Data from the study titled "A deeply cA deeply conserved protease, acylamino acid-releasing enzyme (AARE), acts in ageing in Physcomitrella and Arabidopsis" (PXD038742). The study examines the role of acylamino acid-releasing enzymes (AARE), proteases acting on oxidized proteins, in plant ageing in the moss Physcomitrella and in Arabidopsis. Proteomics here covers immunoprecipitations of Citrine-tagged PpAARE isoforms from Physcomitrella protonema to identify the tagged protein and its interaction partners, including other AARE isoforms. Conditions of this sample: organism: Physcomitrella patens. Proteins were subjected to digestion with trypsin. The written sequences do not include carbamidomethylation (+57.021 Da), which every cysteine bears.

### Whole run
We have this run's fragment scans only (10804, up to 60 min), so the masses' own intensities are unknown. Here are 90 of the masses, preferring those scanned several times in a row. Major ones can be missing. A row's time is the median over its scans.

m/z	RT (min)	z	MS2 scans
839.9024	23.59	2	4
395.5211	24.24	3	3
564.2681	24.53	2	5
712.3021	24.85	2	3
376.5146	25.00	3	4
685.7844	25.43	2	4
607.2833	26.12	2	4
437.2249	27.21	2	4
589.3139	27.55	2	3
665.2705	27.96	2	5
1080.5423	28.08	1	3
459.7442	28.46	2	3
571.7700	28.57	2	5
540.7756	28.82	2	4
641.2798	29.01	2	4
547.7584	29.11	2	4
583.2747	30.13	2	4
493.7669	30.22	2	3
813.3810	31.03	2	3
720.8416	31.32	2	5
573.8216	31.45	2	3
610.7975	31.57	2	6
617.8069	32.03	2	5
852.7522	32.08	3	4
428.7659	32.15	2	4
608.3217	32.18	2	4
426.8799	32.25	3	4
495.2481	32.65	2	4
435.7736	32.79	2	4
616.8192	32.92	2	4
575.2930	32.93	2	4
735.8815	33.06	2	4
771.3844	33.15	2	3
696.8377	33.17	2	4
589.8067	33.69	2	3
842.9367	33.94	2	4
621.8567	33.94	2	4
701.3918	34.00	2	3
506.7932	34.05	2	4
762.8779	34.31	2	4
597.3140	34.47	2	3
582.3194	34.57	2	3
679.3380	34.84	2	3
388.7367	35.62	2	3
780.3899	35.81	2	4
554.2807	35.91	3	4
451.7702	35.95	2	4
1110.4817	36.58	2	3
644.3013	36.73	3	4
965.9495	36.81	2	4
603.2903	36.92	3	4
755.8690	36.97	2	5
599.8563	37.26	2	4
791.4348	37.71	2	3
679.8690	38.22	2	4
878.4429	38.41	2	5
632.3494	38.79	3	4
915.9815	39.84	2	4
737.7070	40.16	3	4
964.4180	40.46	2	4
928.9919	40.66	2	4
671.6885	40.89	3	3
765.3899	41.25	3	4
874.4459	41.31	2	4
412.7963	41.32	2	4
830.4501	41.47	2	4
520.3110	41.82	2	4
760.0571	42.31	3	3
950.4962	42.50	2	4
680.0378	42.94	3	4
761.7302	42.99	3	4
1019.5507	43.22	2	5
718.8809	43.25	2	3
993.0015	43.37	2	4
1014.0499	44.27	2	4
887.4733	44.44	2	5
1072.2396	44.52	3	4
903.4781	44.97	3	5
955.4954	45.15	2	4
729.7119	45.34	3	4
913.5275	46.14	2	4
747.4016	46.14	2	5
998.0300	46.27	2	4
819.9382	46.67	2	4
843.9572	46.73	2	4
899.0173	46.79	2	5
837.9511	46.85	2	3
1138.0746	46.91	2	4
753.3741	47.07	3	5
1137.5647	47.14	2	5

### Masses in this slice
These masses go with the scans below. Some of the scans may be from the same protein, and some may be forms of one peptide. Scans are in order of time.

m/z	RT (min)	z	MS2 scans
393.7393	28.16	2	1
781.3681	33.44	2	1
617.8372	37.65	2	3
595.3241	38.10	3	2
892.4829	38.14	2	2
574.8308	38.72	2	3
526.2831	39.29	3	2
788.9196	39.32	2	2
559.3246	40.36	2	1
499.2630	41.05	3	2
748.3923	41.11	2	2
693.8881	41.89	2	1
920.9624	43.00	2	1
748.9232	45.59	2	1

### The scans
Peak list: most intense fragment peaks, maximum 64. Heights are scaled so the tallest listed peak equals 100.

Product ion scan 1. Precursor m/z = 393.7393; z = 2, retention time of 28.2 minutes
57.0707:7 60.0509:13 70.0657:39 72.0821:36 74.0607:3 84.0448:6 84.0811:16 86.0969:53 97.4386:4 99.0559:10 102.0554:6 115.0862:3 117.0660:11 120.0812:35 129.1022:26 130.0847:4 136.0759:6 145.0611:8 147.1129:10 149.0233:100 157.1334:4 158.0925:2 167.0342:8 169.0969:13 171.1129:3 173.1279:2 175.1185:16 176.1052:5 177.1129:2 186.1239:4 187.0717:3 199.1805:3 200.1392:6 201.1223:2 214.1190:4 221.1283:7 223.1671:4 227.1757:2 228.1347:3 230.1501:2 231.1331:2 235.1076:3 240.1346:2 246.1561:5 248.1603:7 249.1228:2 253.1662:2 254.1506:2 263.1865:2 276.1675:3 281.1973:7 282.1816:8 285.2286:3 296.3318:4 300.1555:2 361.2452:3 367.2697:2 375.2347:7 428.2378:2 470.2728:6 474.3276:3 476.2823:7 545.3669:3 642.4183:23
Sequence: GSPAILTK
Confidence: near certain, 99%
Alternative assignments: none
From: Coatomer subunit alpha (LOC112279039, A0A2K1L2U3, Physcomitrium patens)
Peaks accounted for:
- 70.0657: immonium P
- 74.0607: immonium T
- 84.0811: immonium K-NH3
- 86.0969: immonium L/I
- 117.0660: a2
- 129.1022: y1-H2O
- 130.0847: y1-NH3
- 145.0611: b2
- 147.1129: y1
- 214.1190: a3
- 230.1501: y2-H2O
- 231.1331: y2-NH3
- 248.1603: y2
- 282.1816: int. PAI
- 361.2452: y3
- 474.3276: y4
- 545.3669: y5
- 642.4183: y6

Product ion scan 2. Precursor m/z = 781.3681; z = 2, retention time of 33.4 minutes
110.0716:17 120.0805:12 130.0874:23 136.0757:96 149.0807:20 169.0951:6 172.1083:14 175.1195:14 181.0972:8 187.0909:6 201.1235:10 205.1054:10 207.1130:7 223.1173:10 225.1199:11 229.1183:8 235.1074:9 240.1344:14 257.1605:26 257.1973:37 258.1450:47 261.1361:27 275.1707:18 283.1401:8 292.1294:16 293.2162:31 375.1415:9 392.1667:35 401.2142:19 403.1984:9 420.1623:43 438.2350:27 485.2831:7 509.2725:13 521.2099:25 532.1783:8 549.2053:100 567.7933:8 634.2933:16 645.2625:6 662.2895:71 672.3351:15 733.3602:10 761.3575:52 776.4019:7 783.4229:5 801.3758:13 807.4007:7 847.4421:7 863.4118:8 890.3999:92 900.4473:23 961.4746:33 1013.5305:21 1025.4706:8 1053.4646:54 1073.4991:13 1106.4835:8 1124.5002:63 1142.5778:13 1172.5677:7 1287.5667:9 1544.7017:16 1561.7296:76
Sequence: [Gln->pyro-Glu]-QGNHEIVEYAYQK
Confidence: near certain, 99%
Alternative assignments: none
From: Coatomer subunit alpha (LOC112279039, A0A2K1L2U3, Physcomitrium patens)
Peaks accounted for:
- 110.0716: immonium H
- 130.0874: y1-NH3
- 136.0757: immonium Y
- 201.1235: int. VE-CO
- 207.1130: int. YA-CO
- 229.1183: int. VE
- 235.1074: int. YA
- 257.1605: y2-H2O
- 258.1450: y2-NH3
- 275.1707: y2
- 292.1294: int. YQ
- 392.1667: a4
- 420.1623: b4
- 438.2350: y3
- 509.2725: y4
- 521.2099: a5
- 532.1783: b5-NH3
- 549.2053: b5
- 634.2933: a6
- 645.2625: b6-NH3
- 662.2895: b6
- 672.3351: y5
- 733.3602: a7
- 761.3575: b7
- 801.3758: y6
- 890.3999: b8
- 900.4473: y7
- 1013.5305: y8
- 1025.4706: a9
- 1053.4646: b9
- 1106.4835: b10-H2O
- 1124.5002: b10
- 1142.5778: y9
- 1287.5667: b11
- 1561.7296: precursor

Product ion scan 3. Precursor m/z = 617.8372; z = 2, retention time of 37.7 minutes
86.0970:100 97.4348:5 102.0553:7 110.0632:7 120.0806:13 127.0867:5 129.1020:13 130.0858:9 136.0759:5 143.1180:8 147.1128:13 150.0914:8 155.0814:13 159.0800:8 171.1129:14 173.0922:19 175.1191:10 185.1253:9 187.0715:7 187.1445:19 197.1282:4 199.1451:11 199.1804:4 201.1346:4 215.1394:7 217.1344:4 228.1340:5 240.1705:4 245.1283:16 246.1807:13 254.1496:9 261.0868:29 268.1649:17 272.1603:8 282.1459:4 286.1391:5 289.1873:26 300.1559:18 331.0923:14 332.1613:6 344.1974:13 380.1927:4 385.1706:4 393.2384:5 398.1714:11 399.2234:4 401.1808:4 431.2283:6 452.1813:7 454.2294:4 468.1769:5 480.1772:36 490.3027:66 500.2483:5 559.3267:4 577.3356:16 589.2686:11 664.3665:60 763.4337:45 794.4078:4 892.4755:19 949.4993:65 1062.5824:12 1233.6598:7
Sequence: ATLGEVSSPFVK
Confidence: near certain, 99%
Alternative assignments: none
From: Coatomer subunit alpha (LOC112279039, A0A2K1L2U3, Physcomitrium patens)
Peaks accounted for:
- 86.0970: immonium L/I
- 102.0553: immonium E
- 120.0806: immonium F
- 129.1020: y1-H2O
- 130.0858: y1-NH3
- 143.1180: int. LG-CO
- 147.1128: y1
- 155.0814: b2-H2O
- 171.1129: int. LG
- 173.0922: b2
- 187.0715: int. GE
- 187.1445: int. TL-CO
- 197.1282: int. TL-H2O
- 215.1394: int. TL
- 217.1344: int. PF-CO
- 245.1283: int. PF
- 246.1807: y2
- 254.1496: int. TLG-H2O
- 268.1649: b3-H2O
- 272.1603: int. TLG
- 282.1459: int. LGE-H2O
- 286.1391: int. GEV
- 300.1559: int. LGE
- 332.1613: int. SPF
- 344.1974: int. PFV
- 399.2234: int. LGEV
- 431.2283: int. SPFV
- 454.2294: b5-H2O
- 490.3027: y4
- 559.3267: y5-H2O
- 577.3356: y5
- 664.3665: y6
- 763.4337: y7
- 892.4755: y8
- 949.4993: y9
- 1062.5824: y10

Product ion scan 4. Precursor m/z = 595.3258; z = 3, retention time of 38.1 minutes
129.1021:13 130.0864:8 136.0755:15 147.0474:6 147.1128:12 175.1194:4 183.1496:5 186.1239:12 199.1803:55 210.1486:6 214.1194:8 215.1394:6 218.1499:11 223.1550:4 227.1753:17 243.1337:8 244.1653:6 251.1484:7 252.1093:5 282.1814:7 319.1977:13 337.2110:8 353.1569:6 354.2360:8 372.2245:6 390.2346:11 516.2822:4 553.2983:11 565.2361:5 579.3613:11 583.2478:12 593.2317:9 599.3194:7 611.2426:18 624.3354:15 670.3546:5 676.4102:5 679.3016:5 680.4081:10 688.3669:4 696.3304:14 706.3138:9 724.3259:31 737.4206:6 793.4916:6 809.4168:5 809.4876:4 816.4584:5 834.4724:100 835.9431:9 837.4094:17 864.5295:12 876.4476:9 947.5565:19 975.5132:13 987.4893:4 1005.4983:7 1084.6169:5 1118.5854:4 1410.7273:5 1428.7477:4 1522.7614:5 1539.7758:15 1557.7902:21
Sequence: ILEETNHLPLAYATAK
Confidence: near certain, 99%
Alternative assignments: none
From: Coatomer subunit alpha (LOC112279039, A0A2K1L2U3, Physcomitrium patens)
Peaks accounted for:
- 129.1021: y1-H2O
- 130.0864: y1-NH3
- 136.0755: immonium Y
- 147.1128: y1
- 199.1803: a2
- 215.1394: int. LE-CO
- 218.1499: y2
- 223.1550: int. HL-CO
- 227.1753: b2
- 243.1337: int. LE
- 251.1484: int. HL
- 252.1093: int. NH
- 282.1814: int. PLA
- 319.1977: y3
- 353.1569: int. TNH
- 372.2245: y4-H2O
- 390.2346: y4
- 516.2822: int. PLAYA
- 553.2983: y5
- 624.3354: y6
- 737.4206: y7
- 809.4168: a7
- 816.4584: y8-H2O
- 834.4724: y8
- 835.9431: y15²⁺
- 837.4094: b7
- 947.5565: y9
- 1084.6169: y10
- 1410.7273: y13-H2O
- 1428.7477: y13
- 1539.7758: y14-H2O
- 1557.7902: y14

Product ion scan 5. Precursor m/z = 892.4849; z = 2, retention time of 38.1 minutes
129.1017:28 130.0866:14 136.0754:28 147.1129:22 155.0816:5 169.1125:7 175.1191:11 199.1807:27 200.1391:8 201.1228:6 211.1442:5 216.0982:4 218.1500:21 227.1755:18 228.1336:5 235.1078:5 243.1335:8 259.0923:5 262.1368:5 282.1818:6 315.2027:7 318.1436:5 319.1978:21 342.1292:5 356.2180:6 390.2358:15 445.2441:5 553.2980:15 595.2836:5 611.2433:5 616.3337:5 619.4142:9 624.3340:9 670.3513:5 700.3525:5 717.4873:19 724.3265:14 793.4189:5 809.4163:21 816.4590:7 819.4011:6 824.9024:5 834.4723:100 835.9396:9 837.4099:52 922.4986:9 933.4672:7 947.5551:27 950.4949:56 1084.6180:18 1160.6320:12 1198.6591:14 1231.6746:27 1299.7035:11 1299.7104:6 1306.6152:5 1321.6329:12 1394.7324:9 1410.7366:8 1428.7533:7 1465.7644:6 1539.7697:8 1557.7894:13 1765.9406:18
The same neutral mass as scan 4, in a different charge state and at about the same time. Recurring here: scan 4's y5, y6, y8, y9, y10, y13, y14 and y15²⁺.
Sequence: ILEETNHLPLAYATAK
Confidence: near certain, 99%
Alternative assignments: none
From: Coatomer subunit alpha (LOC112279039, A0A2K1L2U3, Physcomitrium patens)
Peaks accounted for:
- 129.1017: y1-H2O
- 130.0866: y1-NH3
- 136.0754: immonium Y
- 147.1129: y1
- 199.1807: a2
- 200.1391: y2-H2O
- 201.1228: y2-NH3
- 211.1442: int. LP
- 216.0982: int. TN
- 218.1500: y2
- 227.1755: b2
- 235.1078: int. AY
- 243.1335: int. LE
- 259.0923: int. EE
- 282.1818: int. PLA
- 319.1978: y3
- 356.2180: b3
- 390.2358: y4
- 445.2441: int. PLAY
- 553.2980: y5
- 616.3337: b11²⁺
- 624.3340: y6
- 700.3525: b6
- 809.4163: a7
- 816.4590: y8-H2O
- 819.4011: b7-H2O
- 834.4723: y8
- 835.9396: y15²⁺
- 837.4099: b7
- 922.4986: a8
- 933.4672: b8-NH3
- 947.5551: y9
- 950.4949: b8
- 1084.6180: y10
- 1160.6320: b10
- 1198.6591: y11
- 1231.6746: b11
- 1299.7035: y12
- 1394.7324: b12
- 1410.7366: y13-H2O
- 1428.7533: y13
- 1465.7644: b13
- 1539.7697: y14-H2O
- 1557.7894: y14

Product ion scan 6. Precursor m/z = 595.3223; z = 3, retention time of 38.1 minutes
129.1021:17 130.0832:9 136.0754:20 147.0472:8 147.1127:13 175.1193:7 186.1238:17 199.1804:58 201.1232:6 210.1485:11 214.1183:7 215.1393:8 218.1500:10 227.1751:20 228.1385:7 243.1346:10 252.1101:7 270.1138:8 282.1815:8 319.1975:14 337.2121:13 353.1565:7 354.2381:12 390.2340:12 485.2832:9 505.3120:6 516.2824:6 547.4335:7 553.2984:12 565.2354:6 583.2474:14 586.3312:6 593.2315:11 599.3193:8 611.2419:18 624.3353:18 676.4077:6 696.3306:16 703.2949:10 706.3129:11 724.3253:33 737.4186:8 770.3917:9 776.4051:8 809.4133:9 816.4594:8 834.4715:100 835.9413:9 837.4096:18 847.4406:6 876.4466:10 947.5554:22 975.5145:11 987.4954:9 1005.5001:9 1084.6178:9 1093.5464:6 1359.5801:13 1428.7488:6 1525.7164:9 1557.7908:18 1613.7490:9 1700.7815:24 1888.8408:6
Same neutral mass as scan 5, at another charge and at about the same time. The peaks in common include scan 5's y5, y6, y8, y9, y10, y13, y14 and y15²⁺.
Sequence: ILEETNHLPLAYATAK
Confidence: near certain, 99%
Alternative assignments: none
From: Coatomer subunit alpha (LOC112279039, A0A2K1L2U3, Physcomitrium patens)
Peaks accounted for:
- 129.1021: y1-H2O
- 136.0754: immonium Y
- 147.1127: y1
- 199.1804: a2
- 201.1232: y2-NH3
- 215.1393: int. LE-CO
- 218.1500: y2
- 227.1751: b2
- 243.1346: int. LE
- 252.1101: int. NH
- 282.1815: int. PLA
- 319.1975: y3
- 353.1565: int. TNH
- 390.2340: y4
- 516.2824: int. PLAYA
- 553.2984: y5
- 624.3353: y6
- 737.4186: y7
- 770.3917: y14-H2O²⁺
- 809.4133: a7
- 816.4594: y8-H2O
- 834.4715: y8
- 835.9413: y15²⁺
- 837.4096: b7
- 947.5554: y9
- 1084.6178: y10
- 1428.7488: y13
- 1557.7908: y14

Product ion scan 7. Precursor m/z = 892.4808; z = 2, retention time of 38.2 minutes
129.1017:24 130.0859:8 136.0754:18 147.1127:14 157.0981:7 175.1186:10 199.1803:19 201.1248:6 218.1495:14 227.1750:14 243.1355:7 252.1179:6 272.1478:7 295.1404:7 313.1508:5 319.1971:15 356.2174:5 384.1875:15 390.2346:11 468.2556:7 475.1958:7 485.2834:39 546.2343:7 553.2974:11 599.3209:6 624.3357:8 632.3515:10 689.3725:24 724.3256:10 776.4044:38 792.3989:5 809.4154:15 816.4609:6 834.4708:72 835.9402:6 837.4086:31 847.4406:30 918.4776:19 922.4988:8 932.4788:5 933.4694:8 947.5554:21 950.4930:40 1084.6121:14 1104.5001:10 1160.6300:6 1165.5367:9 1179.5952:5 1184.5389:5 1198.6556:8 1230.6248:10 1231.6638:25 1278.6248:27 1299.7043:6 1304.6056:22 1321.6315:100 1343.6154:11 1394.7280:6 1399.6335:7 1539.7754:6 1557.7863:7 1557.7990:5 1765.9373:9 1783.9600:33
The same neutral mass as scan 6, at another charge and at about the same time. The peaks in common include scan 6's y4, y5, y6, y8, y9, y10, y14 and y15²⁺.
Sequence: ILEETNHLPLAYATAK
Confidence: near certain, 99%
Alternative assignments: none
From: Coatomer subunit alpha (LOC112279039, A0A2K1L2U3, Physcomitrium patens)
Peaks accounted for:
- 129.1017: y1-H2O
- 130.0859: y1-NH3
- 136.0754: immonium Y
- 147.1127: y1
- 199.1803: a2
- 201.1248: y2-NH3
- 218.1495: y2
- 227.1750: b2
- 243.1355: int. LE
- 319.1971: y3
- 356.2174: b3
- 390.2346: y4
- 553.2974: y5
- 624.3357: y6
- 809.4154: a7
- 816.4609: y8-H2O
- 834.4708: y8
- 835.9402: y15²⁺
- 837.4086: b7
- 922.4988: a8
- 932.4788: b8-H2O
- 933.4694: b8-NH3
- 947.5554: y9
- 950.4930: b8
- 1084.6121: y10
- 1160.6300: b10
- 1198.6556: y11
- 1231.6638: b11
- 1299.7043: y12
- 1394.7280: b12
- 1539.7754: y14-H2O
- 1557.7863: y14
- 1783.9600: precursor

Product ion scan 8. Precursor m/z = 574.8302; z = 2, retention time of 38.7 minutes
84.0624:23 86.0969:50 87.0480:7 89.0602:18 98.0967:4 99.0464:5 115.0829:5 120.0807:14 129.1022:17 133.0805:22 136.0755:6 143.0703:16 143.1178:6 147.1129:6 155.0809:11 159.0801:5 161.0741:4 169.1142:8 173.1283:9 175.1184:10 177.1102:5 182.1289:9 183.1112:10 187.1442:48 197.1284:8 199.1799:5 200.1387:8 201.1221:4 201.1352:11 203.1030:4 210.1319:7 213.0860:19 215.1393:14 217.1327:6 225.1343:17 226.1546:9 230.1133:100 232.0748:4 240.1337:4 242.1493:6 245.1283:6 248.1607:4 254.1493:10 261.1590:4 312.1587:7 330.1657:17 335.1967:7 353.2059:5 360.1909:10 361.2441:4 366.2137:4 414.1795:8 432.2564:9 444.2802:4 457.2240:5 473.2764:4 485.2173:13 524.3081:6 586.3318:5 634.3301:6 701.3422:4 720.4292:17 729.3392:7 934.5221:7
Sequence: TLDVPVYITK
Confidence: near certain, 99%
Alternative assignments: none
From: Coatomer subunit alpha (LOC112279039, A0A2K1L2U3, Physcomitrium patens)
Peaks accounted for:
- 86.0969: immonium L/I
- 129.1022: y1-H2O
- 136.0755: immonium Y
- 147.1129: y1
- 187.1442: a2
- 197.1284: b2-H2O
- 215.1393: b2
- 248.1607: y2
- 312.1587: b3-H2O
- 330.1657: b3
- 360.1909: int. PVY
- 361.2441: y3
- 473.2764: int. PVYI
- 524.3081: y4
- 720.4292: y6
- 934.5221: y8

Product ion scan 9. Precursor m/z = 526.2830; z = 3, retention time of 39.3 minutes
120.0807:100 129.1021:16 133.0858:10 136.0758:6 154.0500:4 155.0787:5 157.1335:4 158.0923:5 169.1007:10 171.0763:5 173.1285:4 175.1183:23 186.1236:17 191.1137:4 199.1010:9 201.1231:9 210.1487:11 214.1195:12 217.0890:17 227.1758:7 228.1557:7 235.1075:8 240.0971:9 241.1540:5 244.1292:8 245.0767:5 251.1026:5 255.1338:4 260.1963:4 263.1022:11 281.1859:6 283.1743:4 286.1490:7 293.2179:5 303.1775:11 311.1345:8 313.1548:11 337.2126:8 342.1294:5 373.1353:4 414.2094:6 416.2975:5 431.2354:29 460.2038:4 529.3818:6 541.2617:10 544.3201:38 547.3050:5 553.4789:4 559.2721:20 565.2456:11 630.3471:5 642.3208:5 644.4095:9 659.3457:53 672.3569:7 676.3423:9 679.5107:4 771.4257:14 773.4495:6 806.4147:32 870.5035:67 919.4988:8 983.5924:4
Sequence: SEDKVVLFDLQQR
Confidence: near certain, 99%
Alternative assignments: none
From: Coatomer subunit alpha (LOC112279039, A0A2K1L2U3, Physcomitrium patens)
Peaks accounted for:
- 120.0807: immonium F
- 158.0923: y1-NH3
- 175.1183: y1
- 235.1075: int. FD-CO
- 244.1292: int. DK
- 245.0767: int. ED
- 263.1022: int. FD
- 286.1490: y2-NH3
- 303.1775: y2
- 414.2094: y3-NH3
- 431.2354: y3
- 460.2038: b4
- 541.2617: b5-H2O
- 544.3201: y4
- 559.2721: b5
- 642.3208: y5-NH3
- 659.3457: y5
- 771.4257: b7
- 806.4147: y6
- 919.4988: y7

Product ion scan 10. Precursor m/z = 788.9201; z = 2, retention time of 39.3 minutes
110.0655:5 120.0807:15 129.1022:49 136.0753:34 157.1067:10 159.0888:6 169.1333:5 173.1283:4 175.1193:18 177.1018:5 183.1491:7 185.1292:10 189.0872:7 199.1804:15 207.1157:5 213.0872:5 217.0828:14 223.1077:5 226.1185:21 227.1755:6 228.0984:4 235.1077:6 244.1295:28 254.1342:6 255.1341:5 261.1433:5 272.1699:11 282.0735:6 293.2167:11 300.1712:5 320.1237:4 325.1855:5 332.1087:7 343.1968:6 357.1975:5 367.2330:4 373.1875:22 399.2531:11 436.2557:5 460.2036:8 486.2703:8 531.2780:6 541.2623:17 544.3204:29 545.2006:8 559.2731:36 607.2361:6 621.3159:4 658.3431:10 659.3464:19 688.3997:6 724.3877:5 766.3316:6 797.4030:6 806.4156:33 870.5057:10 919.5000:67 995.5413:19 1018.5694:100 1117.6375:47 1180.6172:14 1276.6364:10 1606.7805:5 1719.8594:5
Same neutral mass as scan 9, in a different charge state and at about the same time. Recurring here: that scan's b4, b5, y1, y4, y5, y6 and y7.
Sequence: SEDKVVLFDLQQR
Confidence: near certain, 99%
Alternative assignments: none
From: Coatomer subunit alpha (LOC112279039, A0A2K1L2U3, Physcomitrium patens)
Peaks accounted for:
- 120.0807: immonium F
- 157.1067: y1-H2O
- 175.1193: y1
- 189.0872: a2
- 217.0828: b2
- 244.1295: int. DK
- 332.1087: b3
- 343.1968: int. DKV
- 460.2036: b4
- 531.2780: a5
- 541.2623: b5-H2O
- 544.3204: y4
- 559.2731: b5
- 658.3431: b6
- 659.3464: y5
- 806.4156: y6
- 919.5000: y7
- 1018.5694: y8
- 1117.6375: y9

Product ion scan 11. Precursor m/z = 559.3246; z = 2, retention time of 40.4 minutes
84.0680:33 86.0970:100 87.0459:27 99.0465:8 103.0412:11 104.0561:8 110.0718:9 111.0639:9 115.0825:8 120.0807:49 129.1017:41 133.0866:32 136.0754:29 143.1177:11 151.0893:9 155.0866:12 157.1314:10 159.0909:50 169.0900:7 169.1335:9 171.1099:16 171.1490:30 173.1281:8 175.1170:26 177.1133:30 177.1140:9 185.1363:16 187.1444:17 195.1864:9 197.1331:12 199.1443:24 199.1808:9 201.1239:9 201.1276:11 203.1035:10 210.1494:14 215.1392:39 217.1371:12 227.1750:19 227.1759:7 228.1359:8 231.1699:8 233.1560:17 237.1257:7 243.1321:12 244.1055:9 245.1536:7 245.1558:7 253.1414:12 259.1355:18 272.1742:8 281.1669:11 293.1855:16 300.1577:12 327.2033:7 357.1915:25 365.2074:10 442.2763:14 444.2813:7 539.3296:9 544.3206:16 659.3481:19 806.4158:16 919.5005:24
Compared with scan 10, the neutral mass is about 459.19 Da lighter. The peaks in common include that scan's y1, y4, y5, y6 and y7.
Sequence: VVLFDLQQR
Confidence: near certain, 99%
Alternative assignments: none
From: Coatomer subunit alpha (LOC112279039, A0A2K1L2U3, Physcomitrium patens)
Peaks accounted for:
- 86.0970: immonium L/I
- 120.0807: immonium F
- 171.1490: a2
- 175.1170: y1
- 199.1443: b2
- 544.3206: y4
- 659.3481: y5
- 806.4158: y6
- 919.5005: y7

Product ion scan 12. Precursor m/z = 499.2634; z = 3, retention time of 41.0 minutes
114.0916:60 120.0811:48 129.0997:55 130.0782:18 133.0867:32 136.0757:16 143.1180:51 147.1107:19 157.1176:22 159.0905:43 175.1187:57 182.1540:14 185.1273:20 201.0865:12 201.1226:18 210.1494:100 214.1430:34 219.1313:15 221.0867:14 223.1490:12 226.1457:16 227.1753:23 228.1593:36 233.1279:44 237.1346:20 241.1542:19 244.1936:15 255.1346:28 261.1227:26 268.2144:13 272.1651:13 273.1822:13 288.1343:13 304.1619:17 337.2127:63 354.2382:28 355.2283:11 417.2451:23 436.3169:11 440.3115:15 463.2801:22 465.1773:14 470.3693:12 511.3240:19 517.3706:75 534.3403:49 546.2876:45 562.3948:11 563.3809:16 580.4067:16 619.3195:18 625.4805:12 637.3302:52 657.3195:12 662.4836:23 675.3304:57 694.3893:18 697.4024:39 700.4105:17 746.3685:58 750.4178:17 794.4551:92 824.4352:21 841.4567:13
Sequence: VHGLTEIAEELER
Confidence: near certain, 99%
Alternative assignments: none
From: Coatomer subunit alpha (LOC112279039, A0A2K1L2U3, Physcomitrium patens)
Peaks accounted for:
- 175.1187: y1
- 237.1346: b2
- 304.1619: y2
- 417.2451: y3
- 546.2876: y4
- 619.3195: b6-H2O
- 637.3302: b6
- 657.3195: y5-H2O
- 675.3304: y5
- 746.3685: y6
- 750.4178: b7

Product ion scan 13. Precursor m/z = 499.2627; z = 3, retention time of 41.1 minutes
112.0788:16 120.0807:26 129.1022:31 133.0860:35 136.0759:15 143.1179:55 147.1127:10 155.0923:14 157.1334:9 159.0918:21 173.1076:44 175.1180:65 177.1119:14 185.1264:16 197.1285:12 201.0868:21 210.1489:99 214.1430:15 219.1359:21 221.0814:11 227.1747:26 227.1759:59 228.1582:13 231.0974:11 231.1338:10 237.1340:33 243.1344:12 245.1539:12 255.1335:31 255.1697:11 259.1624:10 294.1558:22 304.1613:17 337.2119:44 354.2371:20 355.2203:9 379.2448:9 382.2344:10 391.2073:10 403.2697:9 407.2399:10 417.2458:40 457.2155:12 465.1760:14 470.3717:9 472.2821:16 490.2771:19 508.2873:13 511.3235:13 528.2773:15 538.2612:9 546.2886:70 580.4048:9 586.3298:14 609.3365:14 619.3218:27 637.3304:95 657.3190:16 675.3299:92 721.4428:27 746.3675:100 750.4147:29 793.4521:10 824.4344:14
The same precursor as scan 12 and at about the same time. Shared peaks include scan 12's b6, b7, y1, y2, y3, y4, y5 and y6.
Sequence: VHGLTEIAEELER
Confidence: near certain, 99%
Alternative assignments: none
From: Coatomer subunit alpha (LOC112279039, A0A2K1L2U3, Physcomitrium patens)
Peaks accounted for:
- 157.1334: int. IA-CO
- 175.1180: y1
- 185.1264: int. IA
- 201.0868: int. AE
- 231.0974: int. TE
- 237.1340: b2
- 243.1344: int. EI
- 294.1558: b3
- 304.1613: y2
- 379.2448: a4
- 407.2399: b4
- 417.2458: y3
- 490.2771: b5-H2O
- 508.2873: b5
- 528.2773: y4-H2O
- 546.2886: y4
- 609.3365: a6
- 619.3218: b6-H2O
- 637.3304: b6
- 657.3190: y5-H2O
- 675.3299: y5
- 746.3675: y6
- 750.4147: b7

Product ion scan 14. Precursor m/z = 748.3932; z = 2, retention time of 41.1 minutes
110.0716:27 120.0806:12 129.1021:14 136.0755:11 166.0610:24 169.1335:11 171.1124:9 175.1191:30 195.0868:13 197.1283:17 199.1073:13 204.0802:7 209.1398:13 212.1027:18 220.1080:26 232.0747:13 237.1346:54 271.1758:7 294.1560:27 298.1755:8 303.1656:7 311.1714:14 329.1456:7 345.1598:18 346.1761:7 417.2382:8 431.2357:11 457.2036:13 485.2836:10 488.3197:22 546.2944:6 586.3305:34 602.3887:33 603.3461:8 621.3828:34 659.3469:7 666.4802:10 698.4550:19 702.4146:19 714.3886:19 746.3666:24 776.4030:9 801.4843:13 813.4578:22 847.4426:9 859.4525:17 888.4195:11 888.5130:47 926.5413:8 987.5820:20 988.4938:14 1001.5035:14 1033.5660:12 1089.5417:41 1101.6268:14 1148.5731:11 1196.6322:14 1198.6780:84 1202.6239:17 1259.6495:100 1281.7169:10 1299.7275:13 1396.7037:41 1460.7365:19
Same neutral mass as scan 12, in a different charge state and at about the same time. Recurring here: scan 12's b2, y1 and y6.
Sequence: VHGLTEIAEELER
Confidence: near certain, 99%
Alternative assignments: none
From: Coatomer subunit alpha (LOC112279039, A0A2K1L2U3, Physcomitrium patens)
Peaks accounted for:
- 110.0716: immonium H
- 175.1191: y1
- 209.1398: a2
- 237.1346: b2
- 294.1560: b3
- 746.3666: y6
- 859.4525: y7
- 988.4938: y8
- 1089.5417: y9
- 1202.6239: y10
- 1259.6495: y11
- 1396.7037: y12

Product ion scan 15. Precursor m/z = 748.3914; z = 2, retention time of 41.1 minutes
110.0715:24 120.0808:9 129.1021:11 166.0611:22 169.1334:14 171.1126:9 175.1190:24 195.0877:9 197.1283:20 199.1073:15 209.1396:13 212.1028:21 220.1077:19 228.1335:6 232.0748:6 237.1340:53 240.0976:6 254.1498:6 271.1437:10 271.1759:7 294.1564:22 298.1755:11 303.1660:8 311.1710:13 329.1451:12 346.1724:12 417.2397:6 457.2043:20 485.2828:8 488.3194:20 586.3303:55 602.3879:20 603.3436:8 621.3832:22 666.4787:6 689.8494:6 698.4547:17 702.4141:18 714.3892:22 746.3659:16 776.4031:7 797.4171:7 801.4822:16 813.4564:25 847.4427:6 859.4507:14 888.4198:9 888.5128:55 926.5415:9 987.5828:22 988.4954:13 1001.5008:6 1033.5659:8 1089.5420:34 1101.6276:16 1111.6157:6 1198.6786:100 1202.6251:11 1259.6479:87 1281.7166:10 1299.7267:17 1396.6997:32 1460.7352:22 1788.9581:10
Same neutral mass as scan 12, in a different charge state and at about the same time. The peaks in common include that scan's b2, y1 and y6.
Sequence: VHGLTEIAEELER
Confidence: near certain, 99%
Alternative assignments: none
From: Coatomer subunit alpha (LOC112279039, A0A2K1L2U3, Physcomitrium patens)
Peaks accounted for:
- 110.0715: immonium H
- 175.1190: y1
- 209.1396: a2
- 237.1340: b2
- 294.1564: b3
- 689.8494: y12-H2O²⁺
- 746.3659: y6
- 859.4507: y7
- 988.4954: y8
- 1089.5420: y9
- 1202.6251: y10
- 1259.6479: y11
- 1396.6997: y12

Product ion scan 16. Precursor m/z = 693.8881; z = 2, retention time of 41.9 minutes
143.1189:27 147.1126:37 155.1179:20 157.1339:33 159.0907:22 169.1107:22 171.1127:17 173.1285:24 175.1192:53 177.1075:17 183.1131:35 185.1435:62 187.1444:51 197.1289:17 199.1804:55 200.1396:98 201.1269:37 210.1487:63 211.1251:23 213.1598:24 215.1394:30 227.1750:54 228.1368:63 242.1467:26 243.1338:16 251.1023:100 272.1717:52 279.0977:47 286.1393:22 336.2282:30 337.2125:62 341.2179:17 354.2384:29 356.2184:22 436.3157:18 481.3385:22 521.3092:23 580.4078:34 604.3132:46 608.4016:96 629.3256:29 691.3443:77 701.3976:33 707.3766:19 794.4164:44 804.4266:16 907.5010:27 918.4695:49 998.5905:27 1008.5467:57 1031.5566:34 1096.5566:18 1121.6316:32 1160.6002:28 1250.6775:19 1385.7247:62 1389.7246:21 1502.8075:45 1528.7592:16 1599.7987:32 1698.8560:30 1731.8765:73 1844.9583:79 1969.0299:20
Sequence: LLELNLSPAMASK
Confidence: near certain, 99%
Alternative assignments: none
From: Coatomer subunit alpha (LOC112279039, A0A2K1L2U3, Physcomitrium patens)
Peaks accounted for:
- 147.1126: y1
- 199.1804: a2
- 227.1750: b2
- 356.2184: b3
- 604.3132: y6
- 691.3443: y7
- 804.4266: y8
- 918.4695: y9
- 1031.5566: y10
- 1160.6002: y11

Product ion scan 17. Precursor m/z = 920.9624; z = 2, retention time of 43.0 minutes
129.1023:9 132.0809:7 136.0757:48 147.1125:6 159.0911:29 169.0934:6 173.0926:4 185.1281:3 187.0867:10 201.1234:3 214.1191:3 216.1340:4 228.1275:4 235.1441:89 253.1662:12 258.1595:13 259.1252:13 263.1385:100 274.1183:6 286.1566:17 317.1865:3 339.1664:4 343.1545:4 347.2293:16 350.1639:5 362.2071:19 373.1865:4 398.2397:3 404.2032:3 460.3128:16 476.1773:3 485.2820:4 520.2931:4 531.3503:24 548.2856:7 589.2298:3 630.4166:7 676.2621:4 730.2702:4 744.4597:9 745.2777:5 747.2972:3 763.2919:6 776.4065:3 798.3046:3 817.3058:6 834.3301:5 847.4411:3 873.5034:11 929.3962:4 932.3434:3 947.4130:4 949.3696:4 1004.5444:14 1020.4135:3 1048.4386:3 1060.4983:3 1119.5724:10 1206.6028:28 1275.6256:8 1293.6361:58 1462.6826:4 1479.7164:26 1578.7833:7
Sequence: YVVWSSDMENVALLSK
Confidence: near certain, 99%
Alternative assignments: none
From: Coatomer subunit alpha (LOC112279039, A0A2K1L2U3, Physcomitrium patens)
Peaks accounted for:
- 129.1023: y1-H2O
- 136.0757: immonium Y
- 147.1125: y1
- 159.0911: immonium W
- 185.1281: int. AL
- 201.1234: int. LS
- 214.1191: int. NV
- 216.1340: y2-H2O
- 235.1441: a2
- 258.1595: int. VW-CO
- 263.1385: b2
- 274.1183: int. WS
- 286.1566: int. VW
- 347.2293: y3
- 362.2071: b3
- 373.1865: int. VWS
- 398.2397: int. NVAL
- 460.3128: y4
- 476.1773: int. WSSD
- 520.2931: a4
- 531.3503: y5
- 548.2856: b4
- 630.4166: y6
- 744.4597: y7
- 873.5034: y8
- 1004.5444: y9
- 1119.5724: y10
- 1206.6028: y11
- 1275.6256: y12-H2O
- 1293.6361: y12
- 1462.6826: y13-NH3
- 1479.7164: y13
- 1578.7833: y14

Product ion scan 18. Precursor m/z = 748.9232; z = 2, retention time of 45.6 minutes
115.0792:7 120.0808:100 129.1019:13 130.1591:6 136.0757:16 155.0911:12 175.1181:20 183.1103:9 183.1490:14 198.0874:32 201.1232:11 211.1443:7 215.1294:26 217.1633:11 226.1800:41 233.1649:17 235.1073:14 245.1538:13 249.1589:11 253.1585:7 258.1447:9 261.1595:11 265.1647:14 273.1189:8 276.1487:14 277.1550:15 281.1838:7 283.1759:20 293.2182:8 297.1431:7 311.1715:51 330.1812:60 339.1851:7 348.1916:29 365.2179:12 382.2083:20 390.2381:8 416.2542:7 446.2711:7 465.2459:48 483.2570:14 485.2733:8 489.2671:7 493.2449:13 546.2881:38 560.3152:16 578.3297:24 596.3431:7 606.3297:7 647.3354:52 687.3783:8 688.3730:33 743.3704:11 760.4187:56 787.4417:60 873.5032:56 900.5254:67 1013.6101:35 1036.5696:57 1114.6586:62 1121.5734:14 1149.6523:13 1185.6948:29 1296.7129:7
Sequence: LSFLYLITGNVEK
Confidence: near certain, 99%
Alternative assignments: none
From: Coatomer subunit alpha (LOC112279039, A0A2K1L2U3, Physcomitrium patens)
Peaks accounted for:
- 120.0808: immonium F
- 129.1019: y1-H2O
- 136.0757: immonium Y
- 183.1103: b2-H2O
- 201.1232: b2
- 258.1447: y2-H2O
- 273.1189: int. TGN
- 330.1812: b3-H2O
- 348.1916: b3
- 390.2381: int. LYL
- 489.2671: y4
- 546.2881: y5
- 606.3297: b5-H2O
- 647.3354: y6
- 760.4187: y7
- 873.5032: y8
- 1036.5696: y9
- 1149.6523: y10
- 1296.7129: y11

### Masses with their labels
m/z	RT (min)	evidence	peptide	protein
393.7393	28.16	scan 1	GSPAILTK	Coatomer subunit alpha (A0A2K1L2U3)
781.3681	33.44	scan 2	[Gln->pyro-Glu]-QGNHEIVEYAYQK	Coatomer subunit alpha (A0A2K1L2U3)
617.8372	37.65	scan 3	ATLGEVSSPFVK	Coatomer subunit alpha (A0A2K1L2U3)
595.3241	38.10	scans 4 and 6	ILEETNHLPLAYATAK	Coatomer subunit alpha (A0A2K1L2U3)
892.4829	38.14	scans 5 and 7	ILEETNHLPLAYATAK	Coatomer subunit alpha (A0A2K1L2U3)
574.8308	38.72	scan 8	TLDVPVYITK	Coatomer subunit alpha (A0A2K1L2U3)
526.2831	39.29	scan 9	SEDKVVLFDLQQR	Coatomer subunit alpha (A0A2K1L2U3)
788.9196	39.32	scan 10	SEDKVVLFDLQQR	Coatomer subunit alpha (A0A2K1L2U3)
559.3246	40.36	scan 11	VVLFDLQQR	Coatomer subunit alpha (A0A2K1L2U3)
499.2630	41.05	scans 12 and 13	VHGLTEIAEELER	Coatomer subunit alpha (A0A2K1L2U3)
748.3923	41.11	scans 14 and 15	VHGLTEIAEELER	Coatomer subunit alpha (A0A2K1L2U3)
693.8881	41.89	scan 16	LLELNLSPAMASK	Coatomer subunit alpha (A0A2K1L2U3)
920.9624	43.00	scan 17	YVVWSSDMENVALLSK	Coatomer subunit alpha (A0A2K1L2U3)
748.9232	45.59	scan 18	LSFLYLITGNVEK	Coatomer subunit alpha (A0A2K1L2U3)

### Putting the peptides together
- Scans 1, 2, 3, 4, 5, 6, 7, 8, 9, 10, 11, 12, 13, 14, 15, 16, 17 and 18: 11 peptides of Coatomer subunit alpha (LOC112279039, A0A2K1L2U3, Physcomitrium patens). These scans cover residues 471-511, 566-575, 687-699, 706-718, 751-779, 994-1001 and 1125-1137 of its 1221 residues.